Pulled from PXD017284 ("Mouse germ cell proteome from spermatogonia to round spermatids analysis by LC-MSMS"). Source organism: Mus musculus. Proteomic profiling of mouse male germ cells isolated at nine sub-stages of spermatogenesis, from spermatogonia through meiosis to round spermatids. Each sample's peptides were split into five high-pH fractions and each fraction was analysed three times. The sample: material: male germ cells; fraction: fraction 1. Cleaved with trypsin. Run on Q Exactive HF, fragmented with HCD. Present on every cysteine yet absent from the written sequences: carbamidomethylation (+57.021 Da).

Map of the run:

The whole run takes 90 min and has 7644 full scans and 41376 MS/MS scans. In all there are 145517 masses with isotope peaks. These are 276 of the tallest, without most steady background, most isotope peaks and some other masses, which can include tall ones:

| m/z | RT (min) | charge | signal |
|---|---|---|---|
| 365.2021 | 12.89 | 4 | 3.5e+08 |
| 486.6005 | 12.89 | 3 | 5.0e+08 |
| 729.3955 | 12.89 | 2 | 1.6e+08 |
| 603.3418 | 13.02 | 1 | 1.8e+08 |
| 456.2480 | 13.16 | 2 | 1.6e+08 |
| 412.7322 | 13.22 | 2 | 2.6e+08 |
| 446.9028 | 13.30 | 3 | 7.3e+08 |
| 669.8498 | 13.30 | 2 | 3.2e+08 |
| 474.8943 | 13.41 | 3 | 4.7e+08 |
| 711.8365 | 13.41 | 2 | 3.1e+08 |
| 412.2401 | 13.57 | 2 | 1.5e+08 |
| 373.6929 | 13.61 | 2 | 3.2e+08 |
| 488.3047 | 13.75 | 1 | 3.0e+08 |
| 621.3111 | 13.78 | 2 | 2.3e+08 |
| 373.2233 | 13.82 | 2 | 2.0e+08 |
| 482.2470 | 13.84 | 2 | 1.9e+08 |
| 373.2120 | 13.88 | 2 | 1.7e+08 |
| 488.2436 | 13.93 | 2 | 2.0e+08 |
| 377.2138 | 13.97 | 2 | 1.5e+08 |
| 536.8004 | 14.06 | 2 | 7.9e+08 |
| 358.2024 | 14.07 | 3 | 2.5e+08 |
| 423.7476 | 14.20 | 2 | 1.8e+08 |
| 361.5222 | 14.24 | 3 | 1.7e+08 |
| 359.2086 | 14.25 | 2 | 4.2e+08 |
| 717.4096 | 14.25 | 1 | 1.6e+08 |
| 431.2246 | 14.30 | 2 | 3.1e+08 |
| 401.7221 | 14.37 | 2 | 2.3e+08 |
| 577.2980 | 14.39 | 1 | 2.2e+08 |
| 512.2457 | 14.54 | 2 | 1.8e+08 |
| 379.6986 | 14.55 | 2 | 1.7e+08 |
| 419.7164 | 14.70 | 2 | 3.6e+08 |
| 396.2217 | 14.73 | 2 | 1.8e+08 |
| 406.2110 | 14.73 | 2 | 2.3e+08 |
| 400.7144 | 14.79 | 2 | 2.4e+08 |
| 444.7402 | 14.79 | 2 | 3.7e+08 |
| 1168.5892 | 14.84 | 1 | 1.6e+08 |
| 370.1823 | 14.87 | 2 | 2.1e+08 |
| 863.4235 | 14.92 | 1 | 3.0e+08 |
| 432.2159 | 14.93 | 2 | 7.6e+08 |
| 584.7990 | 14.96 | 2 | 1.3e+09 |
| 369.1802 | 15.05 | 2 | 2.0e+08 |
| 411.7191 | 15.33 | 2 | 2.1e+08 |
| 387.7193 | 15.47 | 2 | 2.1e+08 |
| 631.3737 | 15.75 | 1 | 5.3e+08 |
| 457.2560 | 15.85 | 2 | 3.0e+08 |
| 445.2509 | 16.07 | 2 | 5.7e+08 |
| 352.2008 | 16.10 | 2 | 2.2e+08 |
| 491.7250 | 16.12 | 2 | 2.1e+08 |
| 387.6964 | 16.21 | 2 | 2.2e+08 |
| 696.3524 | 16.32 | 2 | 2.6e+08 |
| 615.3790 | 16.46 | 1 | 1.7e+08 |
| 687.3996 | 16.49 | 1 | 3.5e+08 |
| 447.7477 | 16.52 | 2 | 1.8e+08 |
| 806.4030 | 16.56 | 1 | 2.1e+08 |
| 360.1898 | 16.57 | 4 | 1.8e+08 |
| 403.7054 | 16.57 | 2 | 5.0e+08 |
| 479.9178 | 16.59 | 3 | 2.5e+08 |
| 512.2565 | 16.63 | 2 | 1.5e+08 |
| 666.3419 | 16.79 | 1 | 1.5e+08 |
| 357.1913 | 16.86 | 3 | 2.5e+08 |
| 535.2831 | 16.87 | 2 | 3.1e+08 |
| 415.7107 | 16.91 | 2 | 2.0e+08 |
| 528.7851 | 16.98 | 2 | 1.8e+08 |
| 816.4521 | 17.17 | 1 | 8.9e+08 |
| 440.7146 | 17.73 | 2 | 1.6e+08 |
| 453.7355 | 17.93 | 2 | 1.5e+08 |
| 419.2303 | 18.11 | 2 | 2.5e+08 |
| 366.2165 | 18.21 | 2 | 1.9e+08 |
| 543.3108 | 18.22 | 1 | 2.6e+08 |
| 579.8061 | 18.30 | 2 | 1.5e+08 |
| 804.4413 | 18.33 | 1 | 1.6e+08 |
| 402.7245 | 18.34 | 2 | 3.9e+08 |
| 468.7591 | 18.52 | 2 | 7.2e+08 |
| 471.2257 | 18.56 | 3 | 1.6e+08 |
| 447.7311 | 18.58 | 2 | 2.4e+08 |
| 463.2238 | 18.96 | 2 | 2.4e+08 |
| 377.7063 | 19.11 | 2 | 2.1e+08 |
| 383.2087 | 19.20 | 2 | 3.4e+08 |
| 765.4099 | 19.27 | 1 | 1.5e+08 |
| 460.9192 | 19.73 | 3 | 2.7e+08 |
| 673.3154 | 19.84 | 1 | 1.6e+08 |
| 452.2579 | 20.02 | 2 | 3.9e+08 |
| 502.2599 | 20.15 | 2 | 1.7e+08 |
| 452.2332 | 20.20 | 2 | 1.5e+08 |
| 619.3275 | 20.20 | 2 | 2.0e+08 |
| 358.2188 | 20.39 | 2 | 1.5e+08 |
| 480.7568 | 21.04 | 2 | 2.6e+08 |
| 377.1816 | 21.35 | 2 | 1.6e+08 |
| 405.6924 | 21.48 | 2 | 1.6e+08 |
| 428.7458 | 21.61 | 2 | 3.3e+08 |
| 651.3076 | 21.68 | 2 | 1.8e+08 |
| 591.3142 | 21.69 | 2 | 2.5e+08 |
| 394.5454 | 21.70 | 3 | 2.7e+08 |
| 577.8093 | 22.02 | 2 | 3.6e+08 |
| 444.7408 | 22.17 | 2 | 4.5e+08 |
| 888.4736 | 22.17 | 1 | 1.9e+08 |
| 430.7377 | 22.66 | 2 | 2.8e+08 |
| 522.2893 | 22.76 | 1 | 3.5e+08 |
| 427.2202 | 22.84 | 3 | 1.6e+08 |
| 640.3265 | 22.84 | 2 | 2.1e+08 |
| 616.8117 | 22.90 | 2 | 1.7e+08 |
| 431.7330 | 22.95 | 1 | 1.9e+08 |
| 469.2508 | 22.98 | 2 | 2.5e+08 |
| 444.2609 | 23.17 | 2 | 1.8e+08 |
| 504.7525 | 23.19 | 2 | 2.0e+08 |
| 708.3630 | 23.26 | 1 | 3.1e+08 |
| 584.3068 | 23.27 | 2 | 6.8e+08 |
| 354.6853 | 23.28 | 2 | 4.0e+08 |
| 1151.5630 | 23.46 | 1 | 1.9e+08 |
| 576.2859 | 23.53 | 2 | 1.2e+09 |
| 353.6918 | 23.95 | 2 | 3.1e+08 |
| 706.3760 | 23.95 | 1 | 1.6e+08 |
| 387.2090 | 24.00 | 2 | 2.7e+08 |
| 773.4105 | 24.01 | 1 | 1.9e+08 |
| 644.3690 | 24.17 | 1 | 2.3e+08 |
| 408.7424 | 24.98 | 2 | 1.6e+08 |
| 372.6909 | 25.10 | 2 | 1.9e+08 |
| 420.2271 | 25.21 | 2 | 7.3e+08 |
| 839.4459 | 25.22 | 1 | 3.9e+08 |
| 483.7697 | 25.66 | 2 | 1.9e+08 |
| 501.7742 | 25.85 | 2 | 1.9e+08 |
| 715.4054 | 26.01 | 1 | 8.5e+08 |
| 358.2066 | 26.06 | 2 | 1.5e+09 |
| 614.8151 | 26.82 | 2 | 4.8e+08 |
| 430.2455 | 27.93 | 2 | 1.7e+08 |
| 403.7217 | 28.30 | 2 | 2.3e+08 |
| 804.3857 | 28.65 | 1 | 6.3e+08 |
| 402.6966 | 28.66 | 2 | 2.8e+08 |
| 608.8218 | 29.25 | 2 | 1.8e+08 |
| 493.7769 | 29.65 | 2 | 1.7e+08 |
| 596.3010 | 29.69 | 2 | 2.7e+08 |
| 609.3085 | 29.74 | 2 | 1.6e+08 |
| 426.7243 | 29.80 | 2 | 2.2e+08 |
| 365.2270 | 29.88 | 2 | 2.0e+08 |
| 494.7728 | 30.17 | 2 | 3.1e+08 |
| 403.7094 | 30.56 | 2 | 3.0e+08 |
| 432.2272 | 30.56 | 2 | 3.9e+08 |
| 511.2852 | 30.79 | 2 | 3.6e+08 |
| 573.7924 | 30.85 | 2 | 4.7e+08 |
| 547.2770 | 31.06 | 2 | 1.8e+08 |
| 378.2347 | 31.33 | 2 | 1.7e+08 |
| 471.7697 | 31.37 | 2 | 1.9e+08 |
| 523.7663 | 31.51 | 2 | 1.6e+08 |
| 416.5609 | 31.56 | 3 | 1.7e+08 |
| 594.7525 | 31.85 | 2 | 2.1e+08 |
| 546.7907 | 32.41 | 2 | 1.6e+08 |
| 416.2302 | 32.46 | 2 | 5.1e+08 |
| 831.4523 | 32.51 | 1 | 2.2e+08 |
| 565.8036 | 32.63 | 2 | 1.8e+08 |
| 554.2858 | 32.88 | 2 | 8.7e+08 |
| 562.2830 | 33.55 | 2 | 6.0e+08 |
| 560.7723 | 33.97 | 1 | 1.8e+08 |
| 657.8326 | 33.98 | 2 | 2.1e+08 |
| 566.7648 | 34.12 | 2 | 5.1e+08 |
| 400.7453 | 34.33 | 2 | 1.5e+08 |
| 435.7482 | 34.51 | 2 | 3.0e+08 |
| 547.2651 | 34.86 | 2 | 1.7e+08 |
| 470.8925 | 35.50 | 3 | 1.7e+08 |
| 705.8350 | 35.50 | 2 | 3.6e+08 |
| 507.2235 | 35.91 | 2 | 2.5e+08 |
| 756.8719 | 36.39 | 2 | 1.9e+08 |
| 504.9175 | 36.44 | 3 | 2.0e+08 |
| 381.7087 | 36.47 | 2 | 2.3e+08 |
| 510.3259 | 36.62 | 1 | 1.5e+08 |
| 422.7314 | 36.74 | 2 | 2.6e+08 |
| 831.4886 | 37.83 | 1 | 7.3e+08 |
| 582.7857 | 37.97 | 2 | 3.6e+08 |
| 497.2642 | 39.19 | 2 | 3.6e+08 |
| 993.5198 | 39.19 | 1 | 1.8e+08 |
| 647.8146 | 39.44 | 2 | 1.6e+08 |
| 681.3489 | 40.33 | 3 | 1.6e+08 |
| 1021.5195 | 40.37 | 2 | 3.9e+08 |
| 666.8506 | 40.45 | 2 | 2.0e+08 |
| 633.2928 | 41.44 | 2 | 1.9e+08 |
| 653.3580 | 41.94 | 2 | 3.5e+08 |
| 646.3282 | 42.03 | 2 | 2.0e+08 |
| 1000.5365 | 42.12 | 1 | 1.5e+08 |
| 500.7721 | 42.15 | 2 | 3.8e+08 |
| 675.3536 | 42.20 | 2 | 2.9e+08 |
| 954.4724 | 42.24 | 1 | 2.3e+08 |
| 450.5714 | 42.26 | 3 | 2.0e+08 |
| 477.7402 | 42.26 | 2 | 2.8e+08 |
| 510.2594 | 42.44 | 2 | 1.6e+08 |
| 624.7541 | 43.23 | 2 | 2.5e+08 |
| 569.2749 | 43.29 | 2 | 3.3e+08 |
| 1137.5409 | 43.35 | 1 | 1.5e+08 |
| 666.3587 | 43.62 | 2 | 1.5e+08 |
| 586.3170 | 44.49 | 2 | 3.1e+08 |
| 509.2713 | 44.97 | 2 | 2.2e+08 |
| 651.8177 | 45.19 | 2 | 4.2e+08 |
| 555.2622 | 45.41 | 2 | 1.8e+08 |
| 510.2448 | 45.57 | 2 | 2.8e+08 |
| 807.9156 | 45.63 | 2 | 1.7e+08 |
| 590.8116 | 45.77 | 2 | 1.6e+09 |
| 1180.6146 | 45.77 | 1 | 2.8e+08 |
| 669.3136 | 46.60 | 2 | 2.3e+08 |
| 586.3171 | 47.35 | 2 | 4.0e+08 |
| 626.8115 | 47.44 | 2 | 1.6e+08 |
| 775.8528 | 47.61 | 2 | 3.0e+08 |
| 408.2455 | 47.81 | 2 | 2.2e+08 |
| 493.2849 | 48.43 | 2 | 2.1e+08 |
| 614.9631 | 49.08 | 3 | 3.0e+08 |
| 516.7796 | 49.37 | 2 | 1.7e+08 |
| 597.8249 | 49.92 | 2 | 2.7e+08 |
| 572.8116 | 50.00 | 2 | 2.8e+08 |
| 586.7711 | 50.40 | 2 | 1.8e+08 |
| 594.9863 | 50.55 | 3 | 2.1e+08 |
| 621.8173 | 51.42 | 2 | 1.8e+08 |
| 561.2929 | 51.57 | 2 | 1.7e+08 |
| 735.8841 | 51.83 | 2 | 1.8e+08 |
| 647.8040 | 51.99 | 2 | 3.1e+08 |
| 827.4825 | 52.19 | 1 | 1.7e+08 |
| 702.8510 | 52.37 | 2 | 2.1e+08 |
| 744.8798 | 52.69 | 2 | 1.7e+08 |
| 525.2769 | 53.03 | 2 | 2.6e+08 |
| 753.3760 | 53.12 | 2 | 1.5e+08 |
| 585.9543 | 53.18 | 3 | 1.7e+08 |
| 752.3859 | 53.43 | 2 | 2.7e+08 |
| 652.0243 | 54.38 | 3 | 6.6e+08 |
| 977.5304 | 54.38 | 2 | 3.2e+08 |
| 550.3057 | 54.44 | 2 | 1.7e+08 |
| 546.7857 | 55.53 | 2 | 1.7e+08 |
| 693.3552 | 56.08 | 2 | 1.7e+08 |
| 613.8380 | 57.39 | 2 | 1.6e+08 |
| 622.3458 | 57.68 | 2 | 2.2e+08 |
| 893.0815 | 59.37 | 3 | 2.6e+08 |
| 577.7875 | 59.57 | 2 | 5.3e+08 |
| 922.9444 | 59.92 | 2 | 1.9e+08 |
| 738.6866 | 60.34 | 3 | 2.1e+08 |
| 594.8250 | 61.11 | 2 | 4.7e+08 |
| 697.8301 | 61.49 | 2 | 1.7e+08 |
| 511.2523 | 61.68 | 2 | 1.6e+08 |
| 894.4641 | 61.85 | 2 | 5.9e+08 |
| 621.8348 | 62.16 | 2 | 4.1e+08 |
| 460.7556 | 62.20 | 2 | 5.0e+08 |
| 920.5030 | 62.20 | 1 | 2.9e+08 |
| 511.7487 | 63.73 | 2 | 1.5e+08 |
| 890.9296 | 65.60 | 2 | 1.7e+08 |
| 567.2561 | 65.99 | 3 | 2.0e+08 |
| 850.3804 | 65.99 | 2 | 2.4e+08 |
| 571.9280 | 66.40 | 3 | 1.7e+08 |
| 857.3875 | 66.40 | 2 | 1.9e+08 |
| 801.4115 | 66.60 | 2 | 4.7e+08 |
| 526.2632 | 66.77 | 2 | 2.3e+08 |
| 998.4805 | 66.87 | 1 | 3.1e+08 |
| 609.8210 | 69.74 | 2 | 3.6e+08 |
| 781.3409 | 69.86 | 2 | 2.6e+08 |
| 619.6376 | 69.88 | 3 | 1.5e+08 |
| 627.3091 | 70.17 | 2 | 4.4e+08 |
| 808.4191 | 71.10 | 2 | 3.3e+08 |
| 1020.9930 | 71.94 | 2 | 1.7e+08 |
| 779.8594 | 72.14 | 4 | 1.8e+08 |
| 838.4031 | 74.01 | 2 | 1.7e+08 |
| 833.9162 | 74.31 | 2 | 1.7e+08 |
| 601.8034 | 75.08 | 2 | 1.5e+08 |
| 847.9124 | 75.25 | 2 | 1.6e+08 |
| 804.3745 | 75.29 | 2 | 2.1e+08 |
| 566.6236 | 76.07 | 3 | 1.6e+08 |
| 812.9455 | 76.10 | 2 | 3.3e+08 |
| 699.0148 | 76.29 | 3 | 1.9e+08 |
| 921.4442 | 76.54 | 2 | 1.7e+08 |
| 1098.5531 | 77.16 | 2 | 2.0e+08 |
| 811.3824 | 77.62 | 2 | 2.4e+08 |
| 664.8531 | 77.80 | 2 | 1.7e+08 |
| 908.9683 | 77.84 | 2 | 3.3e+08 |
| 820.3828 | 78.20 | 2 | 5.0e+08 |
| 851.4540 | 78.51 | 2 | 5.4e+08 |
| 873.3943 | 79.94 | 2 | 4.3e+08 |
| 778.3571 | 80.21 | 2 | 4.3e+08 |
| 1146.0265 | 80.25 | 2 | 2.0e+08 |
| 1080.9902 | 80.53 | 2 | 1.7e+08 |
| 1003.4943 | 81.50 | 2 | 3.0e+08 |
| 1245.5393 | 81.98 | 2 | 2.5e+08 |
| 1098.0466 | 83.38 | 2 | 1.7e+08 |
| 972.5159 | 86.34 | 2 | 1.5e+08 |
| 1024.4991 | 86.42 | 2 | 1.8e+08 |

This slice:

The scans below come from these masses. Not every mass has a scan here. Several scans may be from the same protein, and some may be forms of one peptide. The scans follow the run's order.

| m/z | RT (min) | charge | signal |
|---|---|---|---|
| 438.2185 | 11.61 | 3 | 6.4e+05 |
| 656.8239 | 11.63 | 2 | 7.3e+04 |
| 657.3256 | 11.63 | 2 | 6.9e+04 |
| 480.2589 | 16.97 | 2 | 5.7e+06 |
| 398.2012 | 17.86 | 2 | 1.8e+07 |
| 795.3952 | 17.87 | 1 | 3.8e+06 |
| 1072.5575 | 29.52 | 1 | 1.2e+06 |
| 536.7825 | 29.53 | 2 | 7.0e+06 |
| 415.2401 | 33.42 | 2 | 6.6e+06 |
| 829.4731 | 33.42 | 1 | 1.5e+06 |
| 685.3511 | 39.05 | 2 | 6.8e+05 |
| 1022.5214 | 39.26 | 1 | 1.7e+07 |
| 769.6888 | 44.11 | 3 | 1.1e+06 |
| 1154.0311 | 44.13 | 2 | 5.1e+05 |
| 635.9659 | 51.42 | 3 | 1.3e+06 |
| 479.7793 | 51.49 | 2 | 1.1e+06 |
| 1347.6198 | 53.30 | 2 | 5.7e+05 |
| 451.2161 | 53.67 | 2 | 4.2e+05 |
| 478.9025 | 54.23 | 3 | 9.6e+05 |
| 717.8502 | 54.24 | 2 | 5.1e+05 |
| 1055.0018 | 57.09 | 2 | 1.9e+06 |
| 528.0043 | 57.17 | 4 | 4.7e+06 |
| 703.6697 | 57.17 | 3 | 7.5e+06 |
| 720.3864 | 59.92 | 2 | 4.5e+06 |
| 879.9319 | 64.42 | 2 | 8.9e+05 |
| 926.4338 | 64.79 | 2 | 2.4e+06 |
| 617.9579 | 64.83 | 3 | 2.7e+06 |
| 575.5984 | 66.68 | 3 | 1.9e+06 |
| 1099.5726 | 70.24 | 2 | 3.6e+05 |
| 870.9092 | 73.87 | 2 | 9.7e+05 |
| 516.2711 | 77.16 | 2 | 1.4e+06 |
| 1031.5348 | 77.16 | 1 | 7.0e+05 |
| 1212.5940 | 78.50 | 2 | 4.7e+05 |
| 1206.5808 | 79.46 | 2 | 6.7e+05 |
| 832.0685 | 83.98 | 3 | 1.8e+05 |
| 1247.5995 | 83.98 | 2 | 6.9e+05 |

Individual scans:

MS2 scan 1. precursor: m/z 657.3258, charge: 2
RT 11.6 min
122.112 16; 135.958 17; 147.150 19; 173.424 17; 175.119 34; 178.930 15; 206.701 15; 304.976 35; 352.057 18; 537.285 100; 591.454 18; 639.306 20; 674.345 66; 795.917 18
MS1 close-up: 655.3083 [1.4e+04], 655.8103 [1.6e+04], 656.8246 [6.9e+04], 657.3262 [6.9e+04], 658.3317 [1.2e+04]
Best match: ADTTHLHPQHR at M+1 (prob. 60%)
Source protein: Protein PAT1 homolog 1 (Patl1, Q3TC46), if the peptide is right
Peak assignments:
ion	m/z
y1	175.119
y4	537.285
b6	639.306
y5	674.345

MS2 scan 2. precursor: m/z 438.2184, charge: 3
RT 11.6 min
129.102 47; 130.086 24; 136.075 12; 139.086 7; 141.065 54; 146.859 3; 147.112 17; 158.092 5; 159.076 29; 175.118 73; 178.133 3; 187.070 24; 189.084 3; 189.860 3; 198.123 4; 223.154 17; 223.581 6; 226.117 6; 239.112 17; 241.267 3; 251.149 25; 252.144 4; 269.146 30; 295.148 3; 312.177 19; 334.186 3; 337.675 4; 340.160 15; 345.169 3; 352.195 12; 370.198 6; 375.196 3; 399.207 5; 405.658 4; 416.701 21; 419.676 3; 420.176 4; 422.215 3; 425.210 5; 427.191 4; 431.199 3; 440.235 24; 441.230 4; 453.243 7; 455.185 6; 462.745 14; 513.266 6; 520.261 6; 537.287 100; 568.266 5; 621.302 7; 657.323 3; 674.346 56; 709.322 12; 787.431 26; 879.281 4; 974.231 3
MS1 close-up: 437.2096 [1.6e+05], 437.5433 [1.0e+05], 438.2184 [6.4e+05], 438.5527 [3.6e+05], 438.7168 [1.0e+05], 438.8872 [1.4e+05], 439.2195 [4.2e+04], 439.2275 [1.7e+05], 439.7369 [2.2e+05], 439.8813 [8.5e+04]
Best match: ADTTHLHPQHR (prob. 99%)
Source protein: Protein PAT1 homolog 1 (Patl1, Q3TC46)
Peak assignments:
ion	m/z
y1-17	158.092
a2	159.076
y1	175.118
b2	187.070
int PQ-28	198.123
int HL-28	223.154
int PQ	226.117
int TH	239.112
int HL	251.149
y4^2	269.146
y2-17	295.148
y2	312.177
int THL-18	334.186
y5^2	337.675
int TTH	340.160
int THL	352.195
y3	440.235
int TTHL	453.243
int DTTH	455.185
y7^2	462.745
y8^2	513.266
y4-17	520.261
y4	537.287
y10^2	621.302
y5-17	657.323
y5	674.346
y6	787.431

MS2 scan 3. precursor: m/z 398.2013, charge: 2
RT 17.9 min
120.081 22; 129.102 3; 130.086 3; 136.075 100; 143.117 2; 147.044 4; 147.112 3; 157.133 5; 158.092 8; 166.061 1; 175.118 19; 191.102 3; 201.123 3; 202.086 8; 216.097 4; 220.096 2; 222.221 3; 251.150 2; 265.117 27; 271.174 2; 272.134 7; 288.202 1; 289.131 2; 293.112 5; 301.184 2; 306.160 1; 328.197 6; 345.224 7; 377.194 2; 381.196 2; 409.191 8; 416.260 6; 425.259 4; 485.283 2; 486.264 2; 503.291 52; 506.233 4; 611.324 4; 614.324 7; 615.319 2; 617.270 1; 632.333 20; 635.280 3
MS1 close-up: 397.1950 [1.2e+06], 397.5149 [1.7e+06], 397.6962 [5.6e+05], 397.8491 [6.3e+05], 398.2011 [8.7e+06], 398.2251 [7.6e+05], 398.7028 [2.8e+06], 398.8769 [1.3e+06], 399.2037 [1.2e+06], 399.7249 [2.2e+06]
Best match: YESAGLR (prob. 99%)
Source protein: Phosphoribosylformylglycinamidine synthase (Pfas, Q5SUR0)
Peak assignments:
ion	m/z
imm. Y	136.075
y1-17	158.092
y1	175.118
int SAG	216.097
a2	265.117
y2-17	271.174
y2	288.202
b2	293.112
y3-17	328.197
y3	345.224
y4	416.260
y5-18	485.283
y5-17	486.264
y5	503.291
y6-18	614.324
y6	632.333

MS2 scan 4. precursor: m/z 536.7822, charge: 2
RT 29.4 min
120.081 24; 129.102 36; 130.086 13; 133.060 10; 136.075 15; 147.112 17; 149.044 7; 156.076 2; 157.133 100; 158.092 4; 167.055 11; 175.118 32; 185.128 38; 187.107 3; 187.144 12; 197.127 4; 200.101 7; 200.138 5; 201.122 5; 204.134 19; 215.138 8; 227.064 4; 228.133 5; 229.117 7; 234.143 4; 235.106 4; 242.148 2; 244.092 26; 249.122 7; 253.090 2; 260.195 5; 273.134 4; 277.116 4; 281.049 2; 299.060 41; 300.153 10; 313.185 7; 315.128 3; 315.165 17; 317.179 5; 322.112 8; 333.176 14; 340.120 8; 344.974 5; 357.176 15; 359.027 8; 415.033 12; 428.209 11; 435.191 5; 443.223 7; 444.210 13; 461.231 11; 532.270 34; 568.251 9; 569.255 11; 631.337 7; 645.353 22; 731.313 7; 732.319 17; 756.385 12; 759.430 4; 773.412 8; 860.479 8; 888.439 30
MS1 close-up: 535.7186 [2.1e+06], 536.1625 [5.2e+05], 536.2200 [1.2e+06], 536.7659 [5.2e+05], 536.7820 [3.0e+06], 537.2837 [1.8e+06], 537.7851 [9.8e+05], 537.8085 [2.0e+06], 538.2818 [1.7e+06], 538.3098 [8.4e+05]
Best match: ALDQLAQEGK (prob. 99%)
Source protein: Homologous-pairing protein 2 homolog (Psmc3ip, O35047)
Peak assignments:
ion	m/z
y1-18	129.102
y1-17	130.086
y1	147.112
a2	157.133
b2	185.128
y2-17	187.107
int AQ	200.101
int LD-28	201.122
y2	204.134
int LD	229.117
int QL	242.148
int DQ	244.092
b3	300.153
int QLA	313.185
int QEG	315.128
y3-18	315.165
y3	333.176
int LDQ	357.176
b4	428.209
y4-18	443.223
y4-17	444.210
y4	461.231
y5	532.270
y6	645.353
y7-17	756.385
y7	773.412
y8	888.439

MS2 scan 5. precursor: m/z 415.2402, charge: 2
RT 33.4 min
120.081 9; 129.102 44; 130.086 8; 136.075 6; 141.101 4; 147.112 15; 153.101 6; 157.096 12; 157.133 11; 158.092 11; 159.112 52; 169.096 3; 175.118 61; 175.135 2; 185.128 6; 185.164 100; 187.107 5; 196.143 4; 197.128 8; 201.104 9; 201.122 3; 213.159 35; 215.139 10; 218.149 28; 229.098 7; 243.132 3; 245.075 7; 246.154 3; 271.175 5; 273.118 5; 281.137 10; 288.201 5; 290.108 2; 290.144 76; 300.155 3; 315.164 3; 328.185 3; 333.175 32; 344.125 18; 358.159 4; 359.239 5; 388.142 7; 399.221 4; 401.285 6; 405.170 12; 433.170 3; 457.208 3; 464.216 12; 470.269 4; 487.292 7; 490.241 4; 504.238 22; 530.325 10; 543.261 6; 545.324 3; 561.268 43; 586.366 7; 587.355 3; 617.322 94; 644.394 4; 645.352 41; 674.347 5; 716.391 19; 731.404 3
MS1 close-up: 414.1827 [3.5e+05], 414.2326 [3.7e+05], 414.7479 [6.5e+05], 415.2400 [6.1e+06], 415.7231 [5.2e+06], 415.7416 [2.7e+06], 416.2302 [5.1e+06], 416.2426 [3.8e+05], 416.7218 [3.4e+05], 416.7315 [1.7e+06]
Best match: IVLVDDR (prob. 99%)
Source protein: Phosphoribosylformylglycinamidine synthase (Pfas, Q5SUR0)
Peak assignments:
ion	m/z
y1-17	158.092
y1	175.118
a2	185.164
b2	213.159
y2-17	273.118
y2	290.144
int LVD	328.185
y3-17	388.142
y3	405.170
y4	504.238
y5	617.322
y6	716.391

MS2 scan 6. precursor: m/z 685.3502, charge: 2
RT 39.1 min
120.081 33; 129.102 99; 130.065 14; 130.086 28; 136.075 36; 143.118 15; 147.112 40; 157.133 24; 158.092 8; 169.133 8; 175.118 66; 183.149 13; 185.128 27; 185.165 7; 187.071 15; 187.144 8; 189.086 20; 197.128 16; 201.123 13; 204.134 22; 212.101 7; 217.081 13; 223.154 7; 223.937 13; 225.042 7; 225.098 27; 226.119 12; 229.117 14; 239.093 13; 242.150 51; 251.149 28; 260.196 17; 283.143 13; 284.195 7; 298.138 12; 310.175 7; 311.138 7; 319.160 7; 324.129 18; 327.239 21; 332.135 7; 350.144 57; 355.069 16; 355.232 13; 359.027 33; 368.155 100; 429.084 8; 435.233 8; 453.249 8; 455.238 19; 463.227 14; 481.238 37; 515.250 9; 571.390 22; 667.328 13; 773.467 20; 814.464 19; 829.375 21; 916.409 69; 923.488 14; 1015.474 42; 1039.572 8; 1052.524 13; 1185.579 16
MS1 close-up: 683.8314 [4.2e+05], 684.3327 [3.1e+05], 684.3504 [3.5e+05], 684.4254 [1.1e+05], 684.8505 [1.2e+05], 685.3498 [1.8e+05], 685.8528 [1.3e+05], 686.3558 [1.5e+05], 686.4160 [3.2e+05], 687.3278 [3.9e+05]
Best match: ALGLVSGQEAGPDR (prob. 99%)
Source protein: Lysine-specific demethylase 5C (Kdm5c, P41230)
Peak assignments:
ion	m/z
a2	157.133
y1-17	158.092
y1	175.118
b2	185.128
int AGP	226.119
b3	242.150
int LGL	284.195
a4	327.239
b4	355.232
y5	515.250
y8	829.375
y9	916.409
y10	1015.474
y12	1185.579

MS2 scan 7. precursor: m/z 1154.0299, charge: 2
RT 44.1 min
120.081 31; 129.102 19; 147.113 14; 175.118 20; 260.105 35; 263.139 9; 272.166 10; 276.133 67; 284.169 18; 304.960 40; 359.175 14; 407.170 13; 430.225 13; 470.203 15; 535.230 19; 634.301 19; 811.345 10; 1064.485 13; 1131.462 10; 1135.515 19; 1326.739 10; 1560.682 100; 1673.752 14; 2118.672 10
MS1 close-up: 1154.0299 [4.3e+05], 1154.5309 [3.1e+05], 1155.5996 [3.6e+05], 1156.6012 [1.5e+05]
Best match: FQMQVLPQCGHAVHEDAPDK (prob. 90%)
Source protein: Protein phosphatase methylesterase 1 (Ppme1, Q8BVQ5)
Peak assignments:
ion	m/z
imm. F	120.081
y1-18	129.102
y1	147.113
int QM	260.105
b2	276.133
int MQV	359.175
b3	407.170
y4	430.225
b4	535.230
b5	634.301
y7	811.345
y14	1560.682
y15	1673.752

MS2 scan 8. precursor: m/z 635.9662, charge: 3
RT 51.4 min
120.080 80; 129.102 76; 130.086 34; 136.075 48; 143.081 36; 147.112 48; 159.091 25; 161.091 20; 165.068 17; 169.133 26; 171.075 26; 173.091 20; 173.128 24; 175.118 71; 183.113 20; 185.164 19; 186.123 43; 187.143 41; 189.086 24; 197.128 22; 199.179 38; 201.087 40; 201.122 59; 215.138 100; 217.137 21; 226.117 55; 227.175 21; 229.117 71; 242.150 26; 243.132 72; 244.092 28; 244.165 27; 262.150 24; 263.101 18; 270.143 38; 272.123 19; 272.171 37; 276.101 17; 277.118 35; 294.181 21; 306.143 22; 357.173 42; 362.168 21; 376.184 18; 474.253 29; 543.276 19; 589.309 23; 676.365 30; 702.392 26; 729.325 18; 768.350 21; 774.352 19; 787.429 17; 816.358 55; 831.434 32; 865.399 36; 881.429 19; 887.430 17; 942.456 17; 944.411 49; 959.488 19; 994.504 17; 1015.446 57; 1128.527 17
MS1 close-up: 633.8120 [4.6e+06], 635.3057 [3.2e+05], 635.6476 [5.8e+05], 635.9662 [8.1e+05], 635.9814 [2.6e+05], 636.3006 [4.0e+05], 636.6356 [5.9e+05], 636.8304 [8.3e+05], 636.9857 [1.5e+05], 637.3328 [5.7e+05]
Best match: STVEVFDLAQSNSEHSR (prob. 99%)
Source protein: Phosphoribosylformylglycinamidine synthase (Pfas, Q5SUR0)
Peak assignments:
ion	m/z
imm. F	120.080
a2	161.091
b2-18	171.075
y1	175.118
b2	189.086
y2	262.150
b3-18	270.143
int VFD	362.168
int EVF	376.184
y6	729.325
y7	816.358
y8	944.411
y9	1015.446
y10	1128.527

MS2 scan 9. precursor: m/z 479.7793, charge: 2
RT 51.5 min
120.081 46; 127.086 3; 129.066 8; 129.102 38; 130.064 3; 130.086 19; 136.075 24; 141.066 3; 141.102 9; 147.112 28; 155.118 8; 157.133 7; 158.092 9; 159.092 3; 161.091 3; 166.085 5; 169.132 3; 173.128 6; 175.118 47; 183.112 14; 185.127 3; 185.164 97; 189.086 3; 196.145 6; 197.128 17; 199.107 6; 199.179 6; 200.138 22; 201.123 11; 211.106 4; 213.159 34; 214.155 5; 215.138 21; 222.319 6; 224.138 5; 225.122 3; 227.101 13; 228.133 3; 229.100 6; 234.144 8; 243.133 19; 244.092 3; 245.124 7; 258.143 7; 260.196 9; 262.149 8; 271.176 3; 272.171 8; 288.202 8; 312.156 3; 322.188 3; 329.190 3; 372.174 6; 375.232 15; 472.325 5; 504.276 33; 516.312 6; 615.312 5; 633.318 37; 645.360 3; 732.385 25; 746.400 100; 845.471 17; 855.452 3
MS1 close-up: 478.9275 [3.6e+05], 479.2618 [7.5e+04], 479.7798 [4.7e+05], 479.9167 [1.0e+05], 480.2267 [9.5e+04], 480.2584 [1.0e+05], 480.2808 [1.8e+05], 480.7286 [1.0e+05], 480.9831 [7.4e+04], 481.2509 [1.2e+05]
Best match: LVLEELSR (prob. 99%)
Source protein: Endoribonuclease YbeY (Ybey, Q8CAV0)
Peak assignments:
ion	m/z
y1-17	158.092
int LS-28	173.128
y1	175.118
int LS-18	183.112
a2	185.164
int LS	201.123
b2	213.159
int LE-28	215.138
int LE-18	225.122
int LE	243.133
y2-17	245.124
y2	262.149
int LEE	372.174
y3	375.232
y4	504.276
y5-18	615.312
y5	633.318
y6	746.400
y7	845.471

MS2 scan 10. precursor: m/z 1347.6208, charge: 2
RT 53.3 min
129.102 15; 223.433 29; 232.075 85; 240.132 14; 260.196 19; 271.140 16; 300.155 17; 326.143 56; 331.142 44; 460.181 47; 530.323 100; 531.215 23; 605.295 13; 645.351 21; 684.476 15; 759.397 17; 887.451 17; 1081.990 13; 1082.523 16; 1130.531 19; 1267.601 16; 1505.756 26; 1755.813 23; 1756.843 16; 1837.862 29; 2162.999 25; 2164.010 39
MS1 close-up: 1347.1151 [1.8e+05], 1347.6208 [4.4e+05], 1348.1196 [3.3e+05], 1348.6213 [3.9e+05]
Best match: ACVEAPGGNPICSLHDQGAGGN[Deamidated]GNVLK at M+1 (prob. 85%)
Source protein: Phosphoribosylformylglycinamidine synthase (Pfas, Q5SUR0)
Peak assignments:
ion	m/z
y1-18	129.102
b2	232.075
y2	260.196
int GNV	271.140
int VEA	300.155
int PGGN	326.143
b3	331.142
b4	460.181
y5	530.323
b5	531.215
y6	645.351
y8	759.397
y10	887.451
y22^2	1081.990
y12	1130.531
y13	1267.601
y18	1837.862
y22	2162.999
y22 iso1	2164.010

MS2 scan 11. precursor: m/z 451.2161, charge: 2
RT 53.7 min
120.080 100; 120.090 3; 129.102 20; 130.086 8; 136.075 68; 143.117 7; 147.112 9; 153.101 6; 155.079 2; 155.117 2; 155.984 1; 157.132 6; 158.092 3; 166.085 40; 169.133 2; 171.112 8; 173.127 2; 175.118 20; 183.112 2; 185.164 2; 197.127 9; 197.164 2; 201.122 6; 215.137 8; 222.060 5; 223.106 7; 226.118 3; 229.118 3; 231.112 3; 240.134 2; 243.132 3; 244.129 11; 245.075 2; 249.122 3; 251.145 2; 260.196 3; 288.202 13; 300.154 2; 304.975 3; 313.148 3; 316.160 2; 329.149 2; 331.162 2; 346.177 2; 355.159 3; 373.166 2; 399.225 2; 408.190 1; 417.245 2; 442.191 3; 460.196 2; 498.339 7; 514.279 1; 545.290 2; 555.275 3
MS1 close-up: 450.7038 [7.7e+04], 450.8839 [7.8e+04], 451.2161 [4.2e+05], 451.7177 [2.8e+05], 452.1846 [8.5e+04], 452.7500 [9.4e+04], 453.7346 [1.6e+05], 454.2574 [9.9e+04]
Best match: KDELSYF (prob. 65%)
Source protein: Cystatin domain containing 4 (Cstdc4, B2RV77), if the peptide is right
Peak assignments:
ion	m/z
imm. F	120.080
imm. Y	136.075
y1	166.085
int LS-28	173.127
int LS-18	183.112
int LS	201.122
int EL-28	215.137
b2-18	226.118
int EL	243.132
b2	244.129
int DE	245.075
y2	329.149
b3-18	355.159
b3	373.166
b5-18	555.275

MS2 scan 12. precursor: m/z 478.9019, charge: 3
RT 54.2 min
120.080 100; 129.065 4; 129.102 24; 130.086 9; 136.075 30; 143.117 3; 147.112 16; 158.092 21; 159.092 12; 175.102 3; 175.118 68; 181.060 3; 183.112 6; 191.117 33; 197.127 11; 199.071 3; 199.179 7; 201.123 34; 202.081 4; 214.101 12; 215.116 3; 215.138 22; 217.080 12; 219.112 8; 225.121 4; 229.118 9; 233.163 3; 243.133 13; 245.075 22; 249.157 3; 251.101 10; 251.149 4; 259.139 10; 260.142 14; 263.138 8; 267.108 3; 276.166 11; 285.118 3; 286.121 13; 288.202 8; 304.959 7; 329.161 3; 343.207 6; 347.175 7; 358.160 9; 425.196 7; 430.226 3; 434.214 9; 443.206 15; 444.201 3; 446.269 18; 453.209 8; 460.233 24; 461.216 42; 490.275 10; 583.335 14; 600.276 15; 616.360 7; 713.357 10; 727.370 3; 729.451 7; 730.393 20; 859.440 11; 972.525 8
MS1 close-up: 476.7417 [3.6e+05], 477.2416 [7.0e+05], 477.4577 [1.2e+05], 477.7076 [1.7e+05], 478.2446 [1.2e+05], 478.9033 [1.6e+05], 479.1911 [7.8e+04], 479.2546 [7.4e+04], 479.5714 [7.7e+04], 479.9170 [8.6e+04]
Best match: AFDELEFHTVAR (prob. 99%)
Source protein: Ferredoxin-fold anticodon-binding domain-containing protein 1 homolog (Fdxacb1, Q3UY23)
Peak assignments:
ion	m/z
imm. F	120.080
y1-17	158.092
y1	175.118
a2	191.117
b2	219.112
int DEL	358.160
y7^2	430.226
y4	446.269
y5	583.335
y6	730.393
y7	859.440
y8	972.525

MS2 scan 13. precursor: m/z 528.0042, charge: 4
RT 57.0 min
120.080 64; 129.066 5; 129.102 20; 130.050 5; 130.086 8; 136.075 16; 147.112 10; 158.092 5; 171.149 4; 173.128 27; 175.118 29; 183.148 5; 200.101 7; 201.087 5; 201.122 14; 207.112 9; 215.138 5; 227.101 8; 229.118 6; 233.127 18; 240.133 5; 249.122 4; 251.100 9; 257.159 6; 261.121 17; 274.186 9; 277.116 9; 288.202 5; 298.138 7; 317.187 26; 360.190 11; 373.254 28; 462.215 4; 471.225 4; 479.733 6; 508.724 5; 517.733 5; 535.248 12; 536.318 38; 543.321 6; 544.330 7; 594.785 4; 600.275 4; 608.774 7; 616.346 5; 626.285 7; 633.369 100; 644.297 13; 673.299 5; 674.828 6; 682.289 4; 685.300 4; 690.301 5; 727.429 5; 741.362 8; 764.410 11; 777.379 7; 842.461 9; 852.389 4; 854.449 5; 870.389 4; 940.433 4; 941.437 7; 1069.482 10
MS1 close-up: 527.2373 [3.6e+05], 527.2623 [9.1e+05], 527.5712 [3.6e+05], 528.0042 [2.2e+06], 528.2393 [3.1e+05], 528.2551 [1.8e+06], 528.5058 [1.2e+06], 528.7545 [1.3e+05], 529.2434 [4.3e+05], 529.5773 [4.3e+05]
Best match: EKDRDPEAQFEMPYVVR (prob. 99%)
Source protein: Protein arginine N-methyltransferase 5 (Prmt5, Q8CIG8)
Peak assignments:
ion	m/z
imm. F	120.080
imm. Y	136.075
y1-17	158.092
y1	175.118
int AQ	200.101
int EA	201.087
int PE	227.101
int PY-28	233.127
b2-18	240.133
int FE-28	249.122
y2-17	257.159
int PY	261.121
y2	274.186
int FE	277.116
int PEA	298.138
y5^2	317.187
int PYV	360.190
y3	373.254
b8-18^2	462.215
b8^2	471.225
b9^2	535.248
y4	536.318
b10-17^2	600.275
b10^2	608.774
y5-17	616.346
b5-18	626.285
y5	633.369
b5	644.297
b11^2	673.299
b6	741.362
y6	764.410
b7-18	852.389
b7	870.389
b8	941.437
b9	1069.482

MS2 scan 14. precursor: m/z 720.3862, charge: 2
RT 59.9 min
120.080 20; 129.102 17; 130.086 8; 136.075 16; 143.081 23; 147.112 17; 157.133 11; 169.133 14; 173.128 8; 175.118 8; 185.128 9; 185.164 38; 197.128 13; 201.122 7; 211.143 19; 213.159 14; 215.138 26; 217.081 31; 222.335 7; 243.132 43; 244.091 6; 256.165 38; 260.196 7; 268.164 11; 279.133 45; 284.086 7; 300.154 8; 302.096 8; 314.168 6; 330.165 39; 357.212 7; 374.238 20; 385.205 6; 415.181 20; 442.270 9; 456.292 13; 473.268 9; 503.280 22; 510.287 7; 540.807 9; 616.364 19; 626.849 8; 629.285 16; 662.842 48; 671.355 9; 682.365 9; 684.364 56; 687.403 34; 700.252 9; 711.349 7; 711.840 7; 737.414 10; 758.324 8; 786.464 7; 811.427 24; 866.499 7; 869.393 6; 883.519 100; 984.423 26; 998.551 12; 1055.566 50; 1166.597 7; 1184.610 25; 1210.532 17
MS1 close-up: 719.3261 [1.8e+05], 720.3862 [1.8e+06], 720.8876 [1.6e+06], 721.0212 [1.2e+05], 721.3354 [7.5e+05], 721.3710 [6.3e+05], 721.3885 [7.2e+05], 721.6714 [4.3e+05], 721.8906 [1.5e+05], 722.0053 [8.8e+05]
Best match: AALEGDPVALENLK (prob. 99%)
Source protein: Ferredoxin-fold anticodon-binding domain-containing protein 1 homolog (Fdxacb1, Q3UY23)
Peak assignments:
ion	m/z
y1-18	129.102
y1-17	130.086
b2	143.081
y1	147.112
b3	256.165
y2	260.196
int PVA	268.164
int EGD-18	284.086
int LEG	300.154
int EGD	302.096
int ALE	314.168
y3-17	357.212
y3	374.238
b4	385.205
int LEGD	415.181
y4	503.280
int PVALE	510.287
y5	616.364
y6	687.403
y7	786.464
y8-17	866.499
y8	883.519
y9	998.551
y10	1055.566
y11-18	1166.597
y11	1184.610

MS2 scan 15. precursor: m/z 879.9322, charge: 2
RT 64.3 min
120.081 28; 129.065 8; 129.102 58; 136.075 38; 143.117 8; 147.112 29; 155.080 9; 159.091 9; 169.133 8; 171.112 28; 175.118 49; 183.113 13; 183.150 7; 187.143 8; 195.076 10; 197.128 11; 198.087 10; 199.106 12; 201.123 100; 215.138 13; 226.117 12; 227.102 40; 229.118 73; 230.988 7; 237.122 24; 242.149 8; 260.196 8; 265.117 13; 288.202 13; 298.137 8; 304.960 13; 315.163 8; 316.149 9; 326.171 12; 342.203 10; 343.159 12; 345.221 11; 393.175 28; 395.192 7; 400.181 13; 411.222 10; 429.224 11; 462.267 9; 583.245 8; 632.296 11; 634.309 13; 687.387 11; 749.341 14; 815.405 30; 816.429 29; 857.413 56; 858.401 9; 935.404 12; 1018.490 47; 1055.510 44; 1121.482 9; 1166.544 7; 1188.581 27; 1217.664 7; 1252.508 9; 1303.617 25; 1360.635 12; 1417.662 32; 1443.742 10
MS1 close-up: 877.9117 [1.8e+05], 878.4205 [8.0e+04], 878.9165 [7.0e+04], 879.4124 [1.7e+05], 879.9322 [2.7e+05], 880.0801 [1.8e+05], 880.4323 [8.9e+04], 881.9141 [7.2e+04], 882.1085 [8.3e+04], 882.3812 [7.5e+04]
Best match: DILGGN[Deamidated]GISDEYHVIR (prob. 99%)
Source protein: Glutaryl-CoA dehydrogenase, mitochondrial (Gcdh, Q60759)
Peak assignments:
ion	m/z
imm. Y	136.075
y1	175.118
a2	201.123
b2	229.118
y2	288.202
int ISD-18	298.137
int ISD	316.149
b3	342.203
int LGGN[Deamidated]	343.159
y5	687.387
y6	816.429
y8	1018.490
y10	1188.581
y11	1303.617
y12	1360.635
y13	1417.662

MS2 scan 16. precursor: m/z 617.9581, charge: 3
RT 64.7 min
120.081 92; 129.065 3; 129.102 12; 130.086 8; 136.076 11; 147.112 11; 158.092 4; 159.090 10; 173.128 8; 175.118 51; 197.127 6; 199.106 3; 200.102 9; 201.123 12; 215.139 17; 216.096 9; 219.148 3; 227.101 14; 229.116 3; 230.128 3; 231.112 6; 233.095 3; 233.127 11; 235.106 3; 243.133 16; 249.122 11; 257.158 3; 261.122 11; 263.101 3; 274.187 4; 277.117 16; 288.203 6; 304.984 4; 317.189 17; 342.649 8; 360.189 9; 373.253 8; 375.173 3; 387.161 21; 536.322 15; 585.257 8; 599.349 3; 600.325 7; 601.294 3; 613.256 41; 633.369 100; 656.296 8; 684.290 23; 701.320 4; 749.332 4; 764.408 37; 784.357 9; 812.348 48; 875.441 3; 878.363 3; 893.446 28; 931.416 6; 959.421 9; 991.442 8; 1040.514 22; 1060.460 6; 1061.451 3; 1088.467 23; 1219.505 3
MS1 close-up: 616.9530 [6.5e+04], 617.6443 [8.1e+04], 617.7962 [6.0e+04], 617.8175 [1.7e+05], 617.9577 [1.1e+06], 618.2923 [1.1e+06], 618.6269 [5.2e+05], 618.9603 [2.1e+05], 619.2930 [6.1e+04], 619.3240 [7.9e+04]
Relative to scan 13, the neutral mass is about 257.14 Da lighter. Recurring here: scan 13's y1, y2, y3, y4, y5, y5^2 and y6. Moved by the same mass, divided by the ion's charge: that scan's b5 to 387.161 (b3 here), b7 to 613.256 (b5 here), b8 to 684.290 (b6 here), b8^2 to 342.649 (b6^2 here), b9 to 812.348 (b7 here).
Best match: DRDPEAQFEMPYVVR (prob. 99%)
Source protein: Protein arginine N-methyltransferase 5 (Prmt5, Q8CIG8)
Peak assignments:
ion	m/z
imm. F	120.081
imm. Y	136.076
y1-17	158.092
y1	175.118
int PE-28	199.106
int AQ	200.102
int PE	227.101
int PY-28	233.127
int FE-28	249.122
y2-17	257.158
int PY	261.122
y2	274.187
int FE	277.117
y5^2	317.189
b6^2	342.649
int PYV	360.189
y3	373.253
b3	387.161
y4	536.322
a5	585.257
b5	613.256
y5	633.369
a6	656.296
b6	684.290
y6	764.408
a7	784.357
b7	812.348
y7-18	875.441
y7	893.446
b8	959.421
y8	1040.514
a9	1060.460
b9	1088.467
b10	1219.505

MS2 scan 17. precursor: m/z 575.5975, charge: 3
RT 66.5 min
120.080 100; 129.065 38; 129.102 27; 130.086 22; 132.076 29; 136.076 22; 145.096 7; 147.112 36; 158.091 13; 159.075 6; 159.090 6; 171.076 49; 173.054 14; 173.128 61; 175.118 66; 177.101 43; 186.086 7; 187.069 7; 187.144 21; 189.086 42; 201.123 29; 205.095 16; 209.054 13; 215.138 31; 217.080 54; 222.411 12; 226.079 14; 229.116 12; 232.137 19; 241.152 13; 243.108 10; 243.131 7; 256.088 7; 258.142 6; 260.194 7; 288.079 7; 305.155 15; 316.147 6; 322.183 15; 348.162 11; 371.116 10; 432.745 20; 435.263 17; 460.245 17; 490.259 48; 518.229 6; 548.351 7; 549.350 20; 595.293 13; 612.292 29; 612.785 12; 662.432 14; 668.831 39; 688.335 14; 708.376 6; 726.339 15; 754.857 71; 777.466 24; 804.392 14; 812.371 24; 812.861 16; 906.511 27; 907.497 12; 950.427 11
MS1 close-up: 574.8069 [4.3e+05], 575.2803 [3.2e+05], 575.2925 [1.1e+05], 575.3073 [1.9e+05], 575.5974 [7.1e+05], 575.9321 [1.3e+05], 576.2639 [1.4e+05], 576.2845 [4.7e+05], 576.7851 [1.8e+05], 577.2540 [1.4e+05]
Best match: TDGDIEDDRLAAMFR (prob. 99%)
Source protein: Acetyl-CoA carboxylase 1 (Acaca, Q5SWU9)
Peak assignments:
ion	m/z
imm. F	120.080
y1-17	158.091
int DG	173.054
y1	175.118
a2	189.086
int DI-28	201.123
int IE-28	215.138
b2	217.080
int DI	229.116
int IE	243.131
b3-18	256.088
int DGD	288.079
y2-17	305.155
y2	322.183
b4-18	371.116
y7^2	432.745
y8^2	490.259
y5	595.293
y10^2	612.292
y11^2	668.831
y6	708.376
y12^2	726.339
y13^2	754.857
y14^2	812.371

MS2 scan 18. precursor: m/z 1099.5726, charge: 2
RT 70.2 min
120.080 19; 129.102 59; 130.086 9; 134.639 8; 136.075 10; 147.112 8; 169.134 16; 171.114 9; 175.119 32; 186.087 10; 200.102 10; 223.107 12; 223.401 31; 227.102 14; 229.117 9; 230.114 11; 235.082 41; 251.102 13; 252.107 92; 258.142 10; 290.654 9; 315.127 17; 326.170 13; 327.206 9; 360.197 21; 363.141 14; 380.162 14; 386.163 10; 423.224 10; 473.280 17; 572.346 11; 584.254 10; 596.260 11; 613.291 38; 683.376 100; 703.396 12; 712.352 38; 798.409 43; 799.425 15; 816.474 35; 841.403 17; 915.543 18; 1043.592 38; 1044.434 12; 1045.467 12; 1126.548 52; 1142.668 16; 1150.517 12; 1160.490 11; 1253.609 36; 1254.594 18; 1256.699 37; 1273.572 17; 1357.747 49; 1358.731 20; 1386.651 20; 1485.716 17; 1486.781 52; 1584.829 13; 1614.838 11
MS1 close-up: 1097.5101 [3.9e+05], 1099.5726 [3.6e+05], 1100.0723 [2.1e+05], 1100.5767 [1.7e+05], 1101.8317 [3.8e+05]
Best match: VPEEEKETNVQVLMVLGAGR (prob. 99%)
Source protein: Protein arginine N-methyltransferase 5 (Prmt5, Q8CIG8)
Peak assignments:
ion	m/z
a2	169.134
y1	175.119
int GAG	186.087
b3	326.170
y4	360.197
y5	473.280
y6	572.346
b5	584.254
y7	703.396
b6	712.352
y15-17^2	799.425
y8	816.474
b7	841.403
y9	915.543
y10	1043.592
y11	1142.668
y12	1256.699
y13	1357.747
y14	1486.781

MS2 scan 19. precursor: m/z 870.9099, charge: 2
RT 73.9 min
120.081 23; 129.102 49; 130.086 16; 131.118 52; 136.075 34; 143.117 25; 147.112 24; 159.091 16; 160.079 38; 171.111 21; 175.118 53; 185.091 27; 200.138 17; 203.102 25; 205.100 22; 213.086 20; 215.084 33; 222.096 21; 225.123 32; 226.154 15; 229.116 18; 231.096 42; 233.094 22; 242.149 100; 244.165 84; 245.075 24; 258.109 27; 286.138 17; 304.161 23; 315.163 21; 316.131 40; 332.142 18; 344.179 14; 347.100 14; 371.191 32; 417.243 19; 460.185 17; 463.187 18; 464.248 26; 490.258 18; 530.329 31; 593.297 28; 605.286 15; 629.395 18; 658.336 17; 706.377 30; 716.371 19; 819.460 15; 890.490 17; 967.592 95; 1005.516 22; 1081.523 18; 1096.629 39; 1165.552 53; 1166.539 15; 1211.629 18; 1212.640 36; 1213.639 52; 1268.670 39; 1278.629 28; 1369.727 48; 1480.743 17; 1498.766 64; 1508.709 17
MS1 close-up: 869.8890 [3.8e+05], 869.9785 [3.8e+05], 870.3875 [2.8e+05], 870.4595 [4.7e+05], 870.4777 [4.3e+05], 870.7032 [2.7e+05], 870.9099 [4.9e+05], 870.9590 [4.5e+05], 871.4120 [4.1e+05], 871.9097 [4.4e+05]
Best match: MTTELCDAILEGYPK (prob. 99%)
Source protein: Homologous-pairing protein 2 homolog (Psmc3ip, O35047)
Peak assignments:
ion	m/z
y1-18	129.102
y1-17	130.086
imm. Y	136.075
y1	147.112
a2	205.100
b2-18	215.084
y2-18	226.154
b2	233.094
y2	244.165
b3-18	316.131
int TTE	332.142
int TEL	344.179
int CDA	347.100
int LCDA	460.185
b4	463.187
y4	464.248
y5	593.297
y6	706.377
y7	819.460
y8	890.490
y9	1005.516
y10	1165.552
y11	1278.629
y13	1508.709
Likely also present: IQETGDEPLQVLIER/2 at m/z 870.46, with y1 175.118, b2 242.149, y2 304.161, b3 371.191, y3 417.243, y4 530.329, y5 629.395, y8 967.592, y9 1096.629, y11 1268.670, y12 1369.727, y13 1498.766

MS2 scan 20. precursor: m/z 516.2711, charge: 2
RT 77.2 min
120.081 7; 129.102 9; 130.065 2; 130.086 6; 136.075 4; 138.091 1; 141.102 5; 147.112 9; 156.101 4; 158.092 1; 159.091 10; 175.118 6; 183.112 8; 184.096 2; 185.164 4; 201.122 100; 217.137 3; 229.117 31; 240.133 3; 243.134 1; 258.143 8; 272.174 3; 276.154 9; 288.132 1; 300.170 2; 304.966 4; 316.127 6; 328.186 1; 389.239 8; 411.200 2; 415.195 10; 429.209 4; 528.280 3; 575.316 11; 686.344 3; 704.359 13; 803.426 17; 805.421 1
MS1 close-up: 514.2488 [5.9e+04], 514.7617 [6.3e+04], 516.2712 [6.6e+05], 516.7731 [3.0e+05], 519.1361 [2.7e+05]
Best match: DLVEWLEK (prob. 99%)
Source protein: Acetyl-CoA carboxylase 1 (Acaca, Q5SWU9)
Peak assignments:
ion	m/z
y1-18	129.102
y1-17	130.086
y1	147.112
imm. W	159.091
a2	201.122
b2	229.117
int LE	243.134
y2-18	258.143
int WL-28	272.174
y2	276.154
int EW-28	288.132
int WL	300.170
int EW	316.127
b3	328.186
y3	389.239
int EWL-18	411.200
int VEW	415.195
int EWL	429.209
int LVEW	528.280
y4	575.316
y5-18	686.344
y5	704.359
y6	803.426

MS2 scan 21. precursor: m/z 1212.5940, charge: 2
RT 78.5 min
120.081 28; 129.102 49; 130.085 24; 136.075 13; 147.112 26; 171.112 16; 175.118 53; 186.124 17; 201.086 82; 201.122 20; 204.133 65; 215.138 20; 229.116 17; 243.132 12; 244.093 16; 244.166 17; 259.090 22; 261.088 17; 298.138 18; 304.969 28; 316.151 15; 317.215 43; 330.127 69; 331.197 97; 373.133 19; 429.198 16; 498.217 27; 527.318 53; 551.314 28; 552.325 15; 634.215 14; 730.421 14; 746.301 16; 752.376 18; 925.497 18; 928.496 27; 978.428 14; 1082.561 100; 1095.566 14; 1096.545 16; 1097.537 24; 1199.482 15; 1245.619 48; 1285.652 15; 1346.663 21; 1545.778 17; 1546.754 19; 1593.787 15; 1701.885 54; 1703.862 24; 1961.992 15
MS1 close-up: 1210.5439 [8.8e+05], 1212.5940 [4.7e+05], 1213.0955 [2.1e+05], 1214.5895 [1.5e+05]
Best match: no reliable match

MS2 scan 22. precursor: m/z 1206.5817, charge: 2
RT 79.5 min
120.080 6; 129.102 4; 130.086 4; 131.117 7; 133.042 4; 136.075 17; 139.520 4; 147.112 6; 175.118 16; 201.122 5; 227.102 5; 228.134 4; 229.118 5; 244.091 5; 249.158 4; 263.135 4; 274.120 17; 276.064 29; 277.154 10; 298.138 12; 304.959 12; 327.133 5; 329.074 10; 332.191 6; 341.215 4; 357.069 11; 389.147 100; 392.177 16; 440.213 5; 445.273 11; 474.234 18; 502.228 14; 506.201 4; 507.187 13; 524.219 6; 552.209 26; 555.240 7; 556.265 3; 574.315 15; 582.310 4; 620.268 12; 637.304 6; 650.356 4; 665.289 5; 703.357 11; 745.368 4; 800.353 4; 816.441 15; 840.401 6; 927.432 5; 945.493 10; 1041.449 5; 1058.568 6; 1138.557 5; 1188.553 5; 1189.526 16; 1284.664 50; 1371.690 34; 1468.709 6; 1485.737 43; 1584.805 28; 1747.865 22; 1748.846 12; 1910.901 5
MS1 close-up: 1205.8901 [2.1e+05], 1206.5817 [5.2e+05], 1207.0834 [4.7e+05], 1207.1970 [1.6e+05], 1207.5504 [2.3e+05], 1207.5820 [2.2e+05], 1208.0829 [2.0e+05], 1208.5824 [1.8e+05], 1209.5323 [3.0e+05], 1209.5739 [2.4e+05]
Best match: LCDLYYVNSPELELEELNAK (prob. 99%)
Source protein: [Pyruvate dehydrogenase (acetyl-transferring)] kinase isozyme 1, mitochondrial (Pdk1, Q8BFP9)
Peak assignments:
ion	m/z
y1-18	129.102
y1-17	130.086
imm. C(cam)	133.042
imm. Y	136.075
y1	147.112
y2-17	201.122
int PE	227.102
int LN	228.134
int DL	229.118
int LY-28	249.158
int YV	263.135
b2	274.120
int CD	276.064
int LY	277.154
int YY	327.133
y3	332.191
b3	389.147
int DLY	392.177
int LYY	440.213
y4	445.273
a4	474.234
b4	502.228
int CDLY	552.209
int DLYY	555.240
y5	574.315
int PELEL	582.310
b5	665.289
y6	703.357
y7	816.441
b7	927.432
y8	945.493
y9	1058.568
y11	1284.664
y12	1371.690
y13-17	1468.709
y13	1485.737
y14	1584.805
y15	1747.865

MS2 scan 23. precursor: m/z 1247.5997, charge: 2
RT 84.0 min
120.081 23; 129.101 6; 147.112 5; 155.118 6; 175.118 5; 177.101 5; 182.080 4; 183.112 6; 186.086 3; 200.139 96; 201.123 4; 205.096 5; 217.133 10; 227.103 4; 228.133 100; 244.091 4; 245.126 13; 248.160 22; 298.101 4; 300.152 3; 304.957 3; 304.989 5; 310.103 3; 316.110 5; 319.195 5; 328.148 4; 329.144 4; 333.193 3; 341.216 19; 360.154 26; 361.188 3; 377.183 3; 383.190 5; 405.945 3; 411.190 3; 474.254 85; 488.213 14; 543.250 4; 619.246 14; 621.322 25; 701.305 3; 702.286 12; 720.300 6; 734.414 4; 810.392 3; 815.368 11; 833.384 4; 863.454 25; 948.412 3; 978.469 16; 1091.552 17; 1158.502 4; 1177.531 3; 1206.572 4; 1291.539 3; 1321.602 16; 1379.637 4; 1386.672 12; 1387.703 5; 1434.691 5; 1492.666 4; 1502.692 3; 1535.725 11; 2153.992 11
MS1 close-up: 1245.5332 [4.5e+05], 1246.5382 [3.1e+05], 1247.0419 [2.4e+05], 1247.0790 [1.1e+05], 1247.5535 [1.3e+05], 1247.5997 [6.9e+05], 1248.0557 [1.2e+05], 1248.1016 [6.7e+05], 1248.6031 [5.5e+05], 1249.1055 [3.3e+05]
Best match: NIIPFDQMTIDDLN[Deamidated]EIFPETK (prob. 99%)
Source protein: ATP synthase peripheral stalk subunit d, mitochondrial (Atp5pd, Q9DCX2)
Peak assignments:
ion	m/z
imm. F	120.081
y1-18	129.101
y1	147.112
a2	200.139
int PF-28	217.133
int PE	227.103
b2	228.133
int DQ	244.091
int PF	245.126
y2	248.160
int PET	328.148
b3	341.216
int PFD	360.154
y4	474.254
int PFDQ	488.213
int PFDQM	619.246
y5	621.322
int PFDQMT	720.300
y6	734.414
y7	863.454
y8	978.469
y9	1091.552
y10	1206.572
y11	1321.602
y12	1434.691
y13	1535.725
y18	2153.992

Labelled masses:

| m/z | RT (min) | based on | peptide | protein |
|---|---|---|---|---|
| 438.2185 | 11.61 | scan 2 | ADTTHLHPQHR | Patl1 |
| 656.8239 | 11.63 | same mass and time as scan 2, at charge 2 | ADTTHLHPQHR | Patl1 |
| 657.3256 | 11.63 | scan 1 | ADTTHLHPQHR at M+1 (uncertain) | Patl1, if the peptide is right |
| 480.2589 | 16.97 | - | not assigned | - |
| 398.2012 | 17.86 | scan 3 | YESAGLR | Pfas |
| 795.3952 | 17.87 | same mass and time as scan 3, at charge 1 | YESAGLR | Pfas |
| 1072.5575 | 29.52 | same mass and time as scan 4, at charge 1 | ALDQLAQEGK | Psmc3ip |
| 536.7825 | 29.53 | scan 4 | ALDQLAQEGK | Psmc3ip |
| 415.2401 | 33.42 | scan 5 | IVLVDDR | Pfas |
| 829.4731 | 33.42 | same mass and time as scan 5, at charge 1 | IVLVDDR | Pfas |
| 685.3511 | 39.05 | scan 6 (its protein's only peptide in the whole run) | ALGLVSGQEAGPDR | Kdm5c (rests on one peptide) |
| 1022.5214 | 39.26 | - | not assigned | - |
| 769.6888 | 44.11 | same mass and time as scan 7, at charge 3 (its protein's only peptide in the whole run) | FQMQVLPQCGHAVHEDAPDK | Ppme1 (rests on one peptide) |
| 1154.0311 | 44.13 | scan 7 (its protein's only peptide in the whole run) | FQMQVLPQCGHAVHEDAPDK | Ppme1 (rests on one peptide) |
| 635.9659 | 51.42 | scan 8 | STVEVFDLAQSNSEHSR | Pfas |
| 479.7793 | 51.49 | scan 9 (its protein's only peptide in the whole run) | LVLEELSR | Ybey (rests on one peptide) |
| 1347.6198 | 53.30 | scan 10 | ACVEAPGGNPICSLHDQGAGGN[Deamidated]GNVLK at M+1 | Pfas |
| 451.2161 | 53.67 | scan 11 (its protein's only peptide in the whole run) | KDELSYF (uncertain) | Cstdc4, if the peptide is right (rests on one peptide) |
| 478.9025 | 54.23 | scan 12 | AFDELEFHTVAR | Fdxacb1 |
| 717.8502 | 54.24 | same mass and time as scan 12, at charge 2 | AFDELEFHTVAR | Fdxacb1 |
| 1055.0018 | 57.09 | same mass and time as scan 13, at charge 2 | EKDRDPEAQFEMPYVVR | Prmt5 |
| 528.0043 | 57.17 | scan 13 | EKDRDPEAQFEMPYVVR | Prmt5 |
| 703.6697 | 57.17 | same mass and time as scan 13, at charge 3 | EKDRDPEAQFEMPYVVR | Prmt5 |
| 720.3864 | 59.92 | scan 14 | AALEGDPVALENLK | Fdxacb1 |
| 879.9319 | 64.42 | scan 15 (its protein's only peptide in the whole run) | DILGGN[Deamidated]GISDEYHVIR | Gcdh (rests on one peptide) |
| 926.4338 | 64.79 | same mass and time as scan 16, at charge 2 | DRDPEAQFEMPYVVR | Prmt5 |
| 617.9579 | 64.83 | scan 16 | DRDPEAQFEMPYVVR | Prmt5 |
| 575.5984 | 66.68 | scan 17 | TDGDIEDDRLAAMFR | Acaca |
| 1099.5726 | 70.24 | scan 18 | VPEEEKETNVQVLMVLGAGR | Prmt5 |
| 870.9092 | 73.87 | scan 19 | MTTELCDAILEGYPK | Psmc3ip |
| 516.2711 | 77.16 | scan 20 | DLVEWLEK | Acaca |
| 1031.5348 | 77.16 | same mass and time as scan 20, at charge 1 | DLVEWLEK | Acaca |
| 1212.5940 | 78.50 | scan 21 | not assigned | - |
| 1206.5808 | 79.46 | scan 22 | LCDLYYVNSPELELEELNAK | Pdk1 |
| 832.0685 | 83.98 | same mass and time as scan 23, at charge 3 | NIIPFDQMTIDDLN[Deamidated]EIFPETK | Atp5pd |
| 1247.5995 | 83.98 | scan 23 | NIIPFDQMTIDDLN[Deamidated]EIFPETK | Atp5pd |

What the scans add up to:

- Scans 3, 5, 8 and 10: 4 peptides of Phosphoribosylformylglycinamidine synthase (Pfas, Q5SUR0). These scans cover residues 215-231, 501-527, 598-604 and 967-973 of its 1337 residues.
- Scans 4 and 19: 2 peptides of Homologous-pairing protein 2 homolog (Psmc3ip, O35047). These scans cover residues 50-59 and 179-193 of its 217 residues.
- Scans 12 and 14: 2 peptides of Ferredoxin-fold anticodon-binding domain-containing protein 1 homolog (Fdxacb1, Q3UY23). These scans cover residues 39-52 and 547-558 of its 622 residues.
- Scans 13, 16 and 18: 3 peptides of Protein arginine N-methyltransferase 5 (Prmt5, Q8CIG8). These scans cover residues 349-368 and 489-505 of its 637 residues.
- Scans 17 and 20: 2 peptides of Acetyl-CoA carboxylase 1 (Acaca, Q5SWU9). These scans cover residues 1294-1308 and 2268-2275 of its 2345 residues.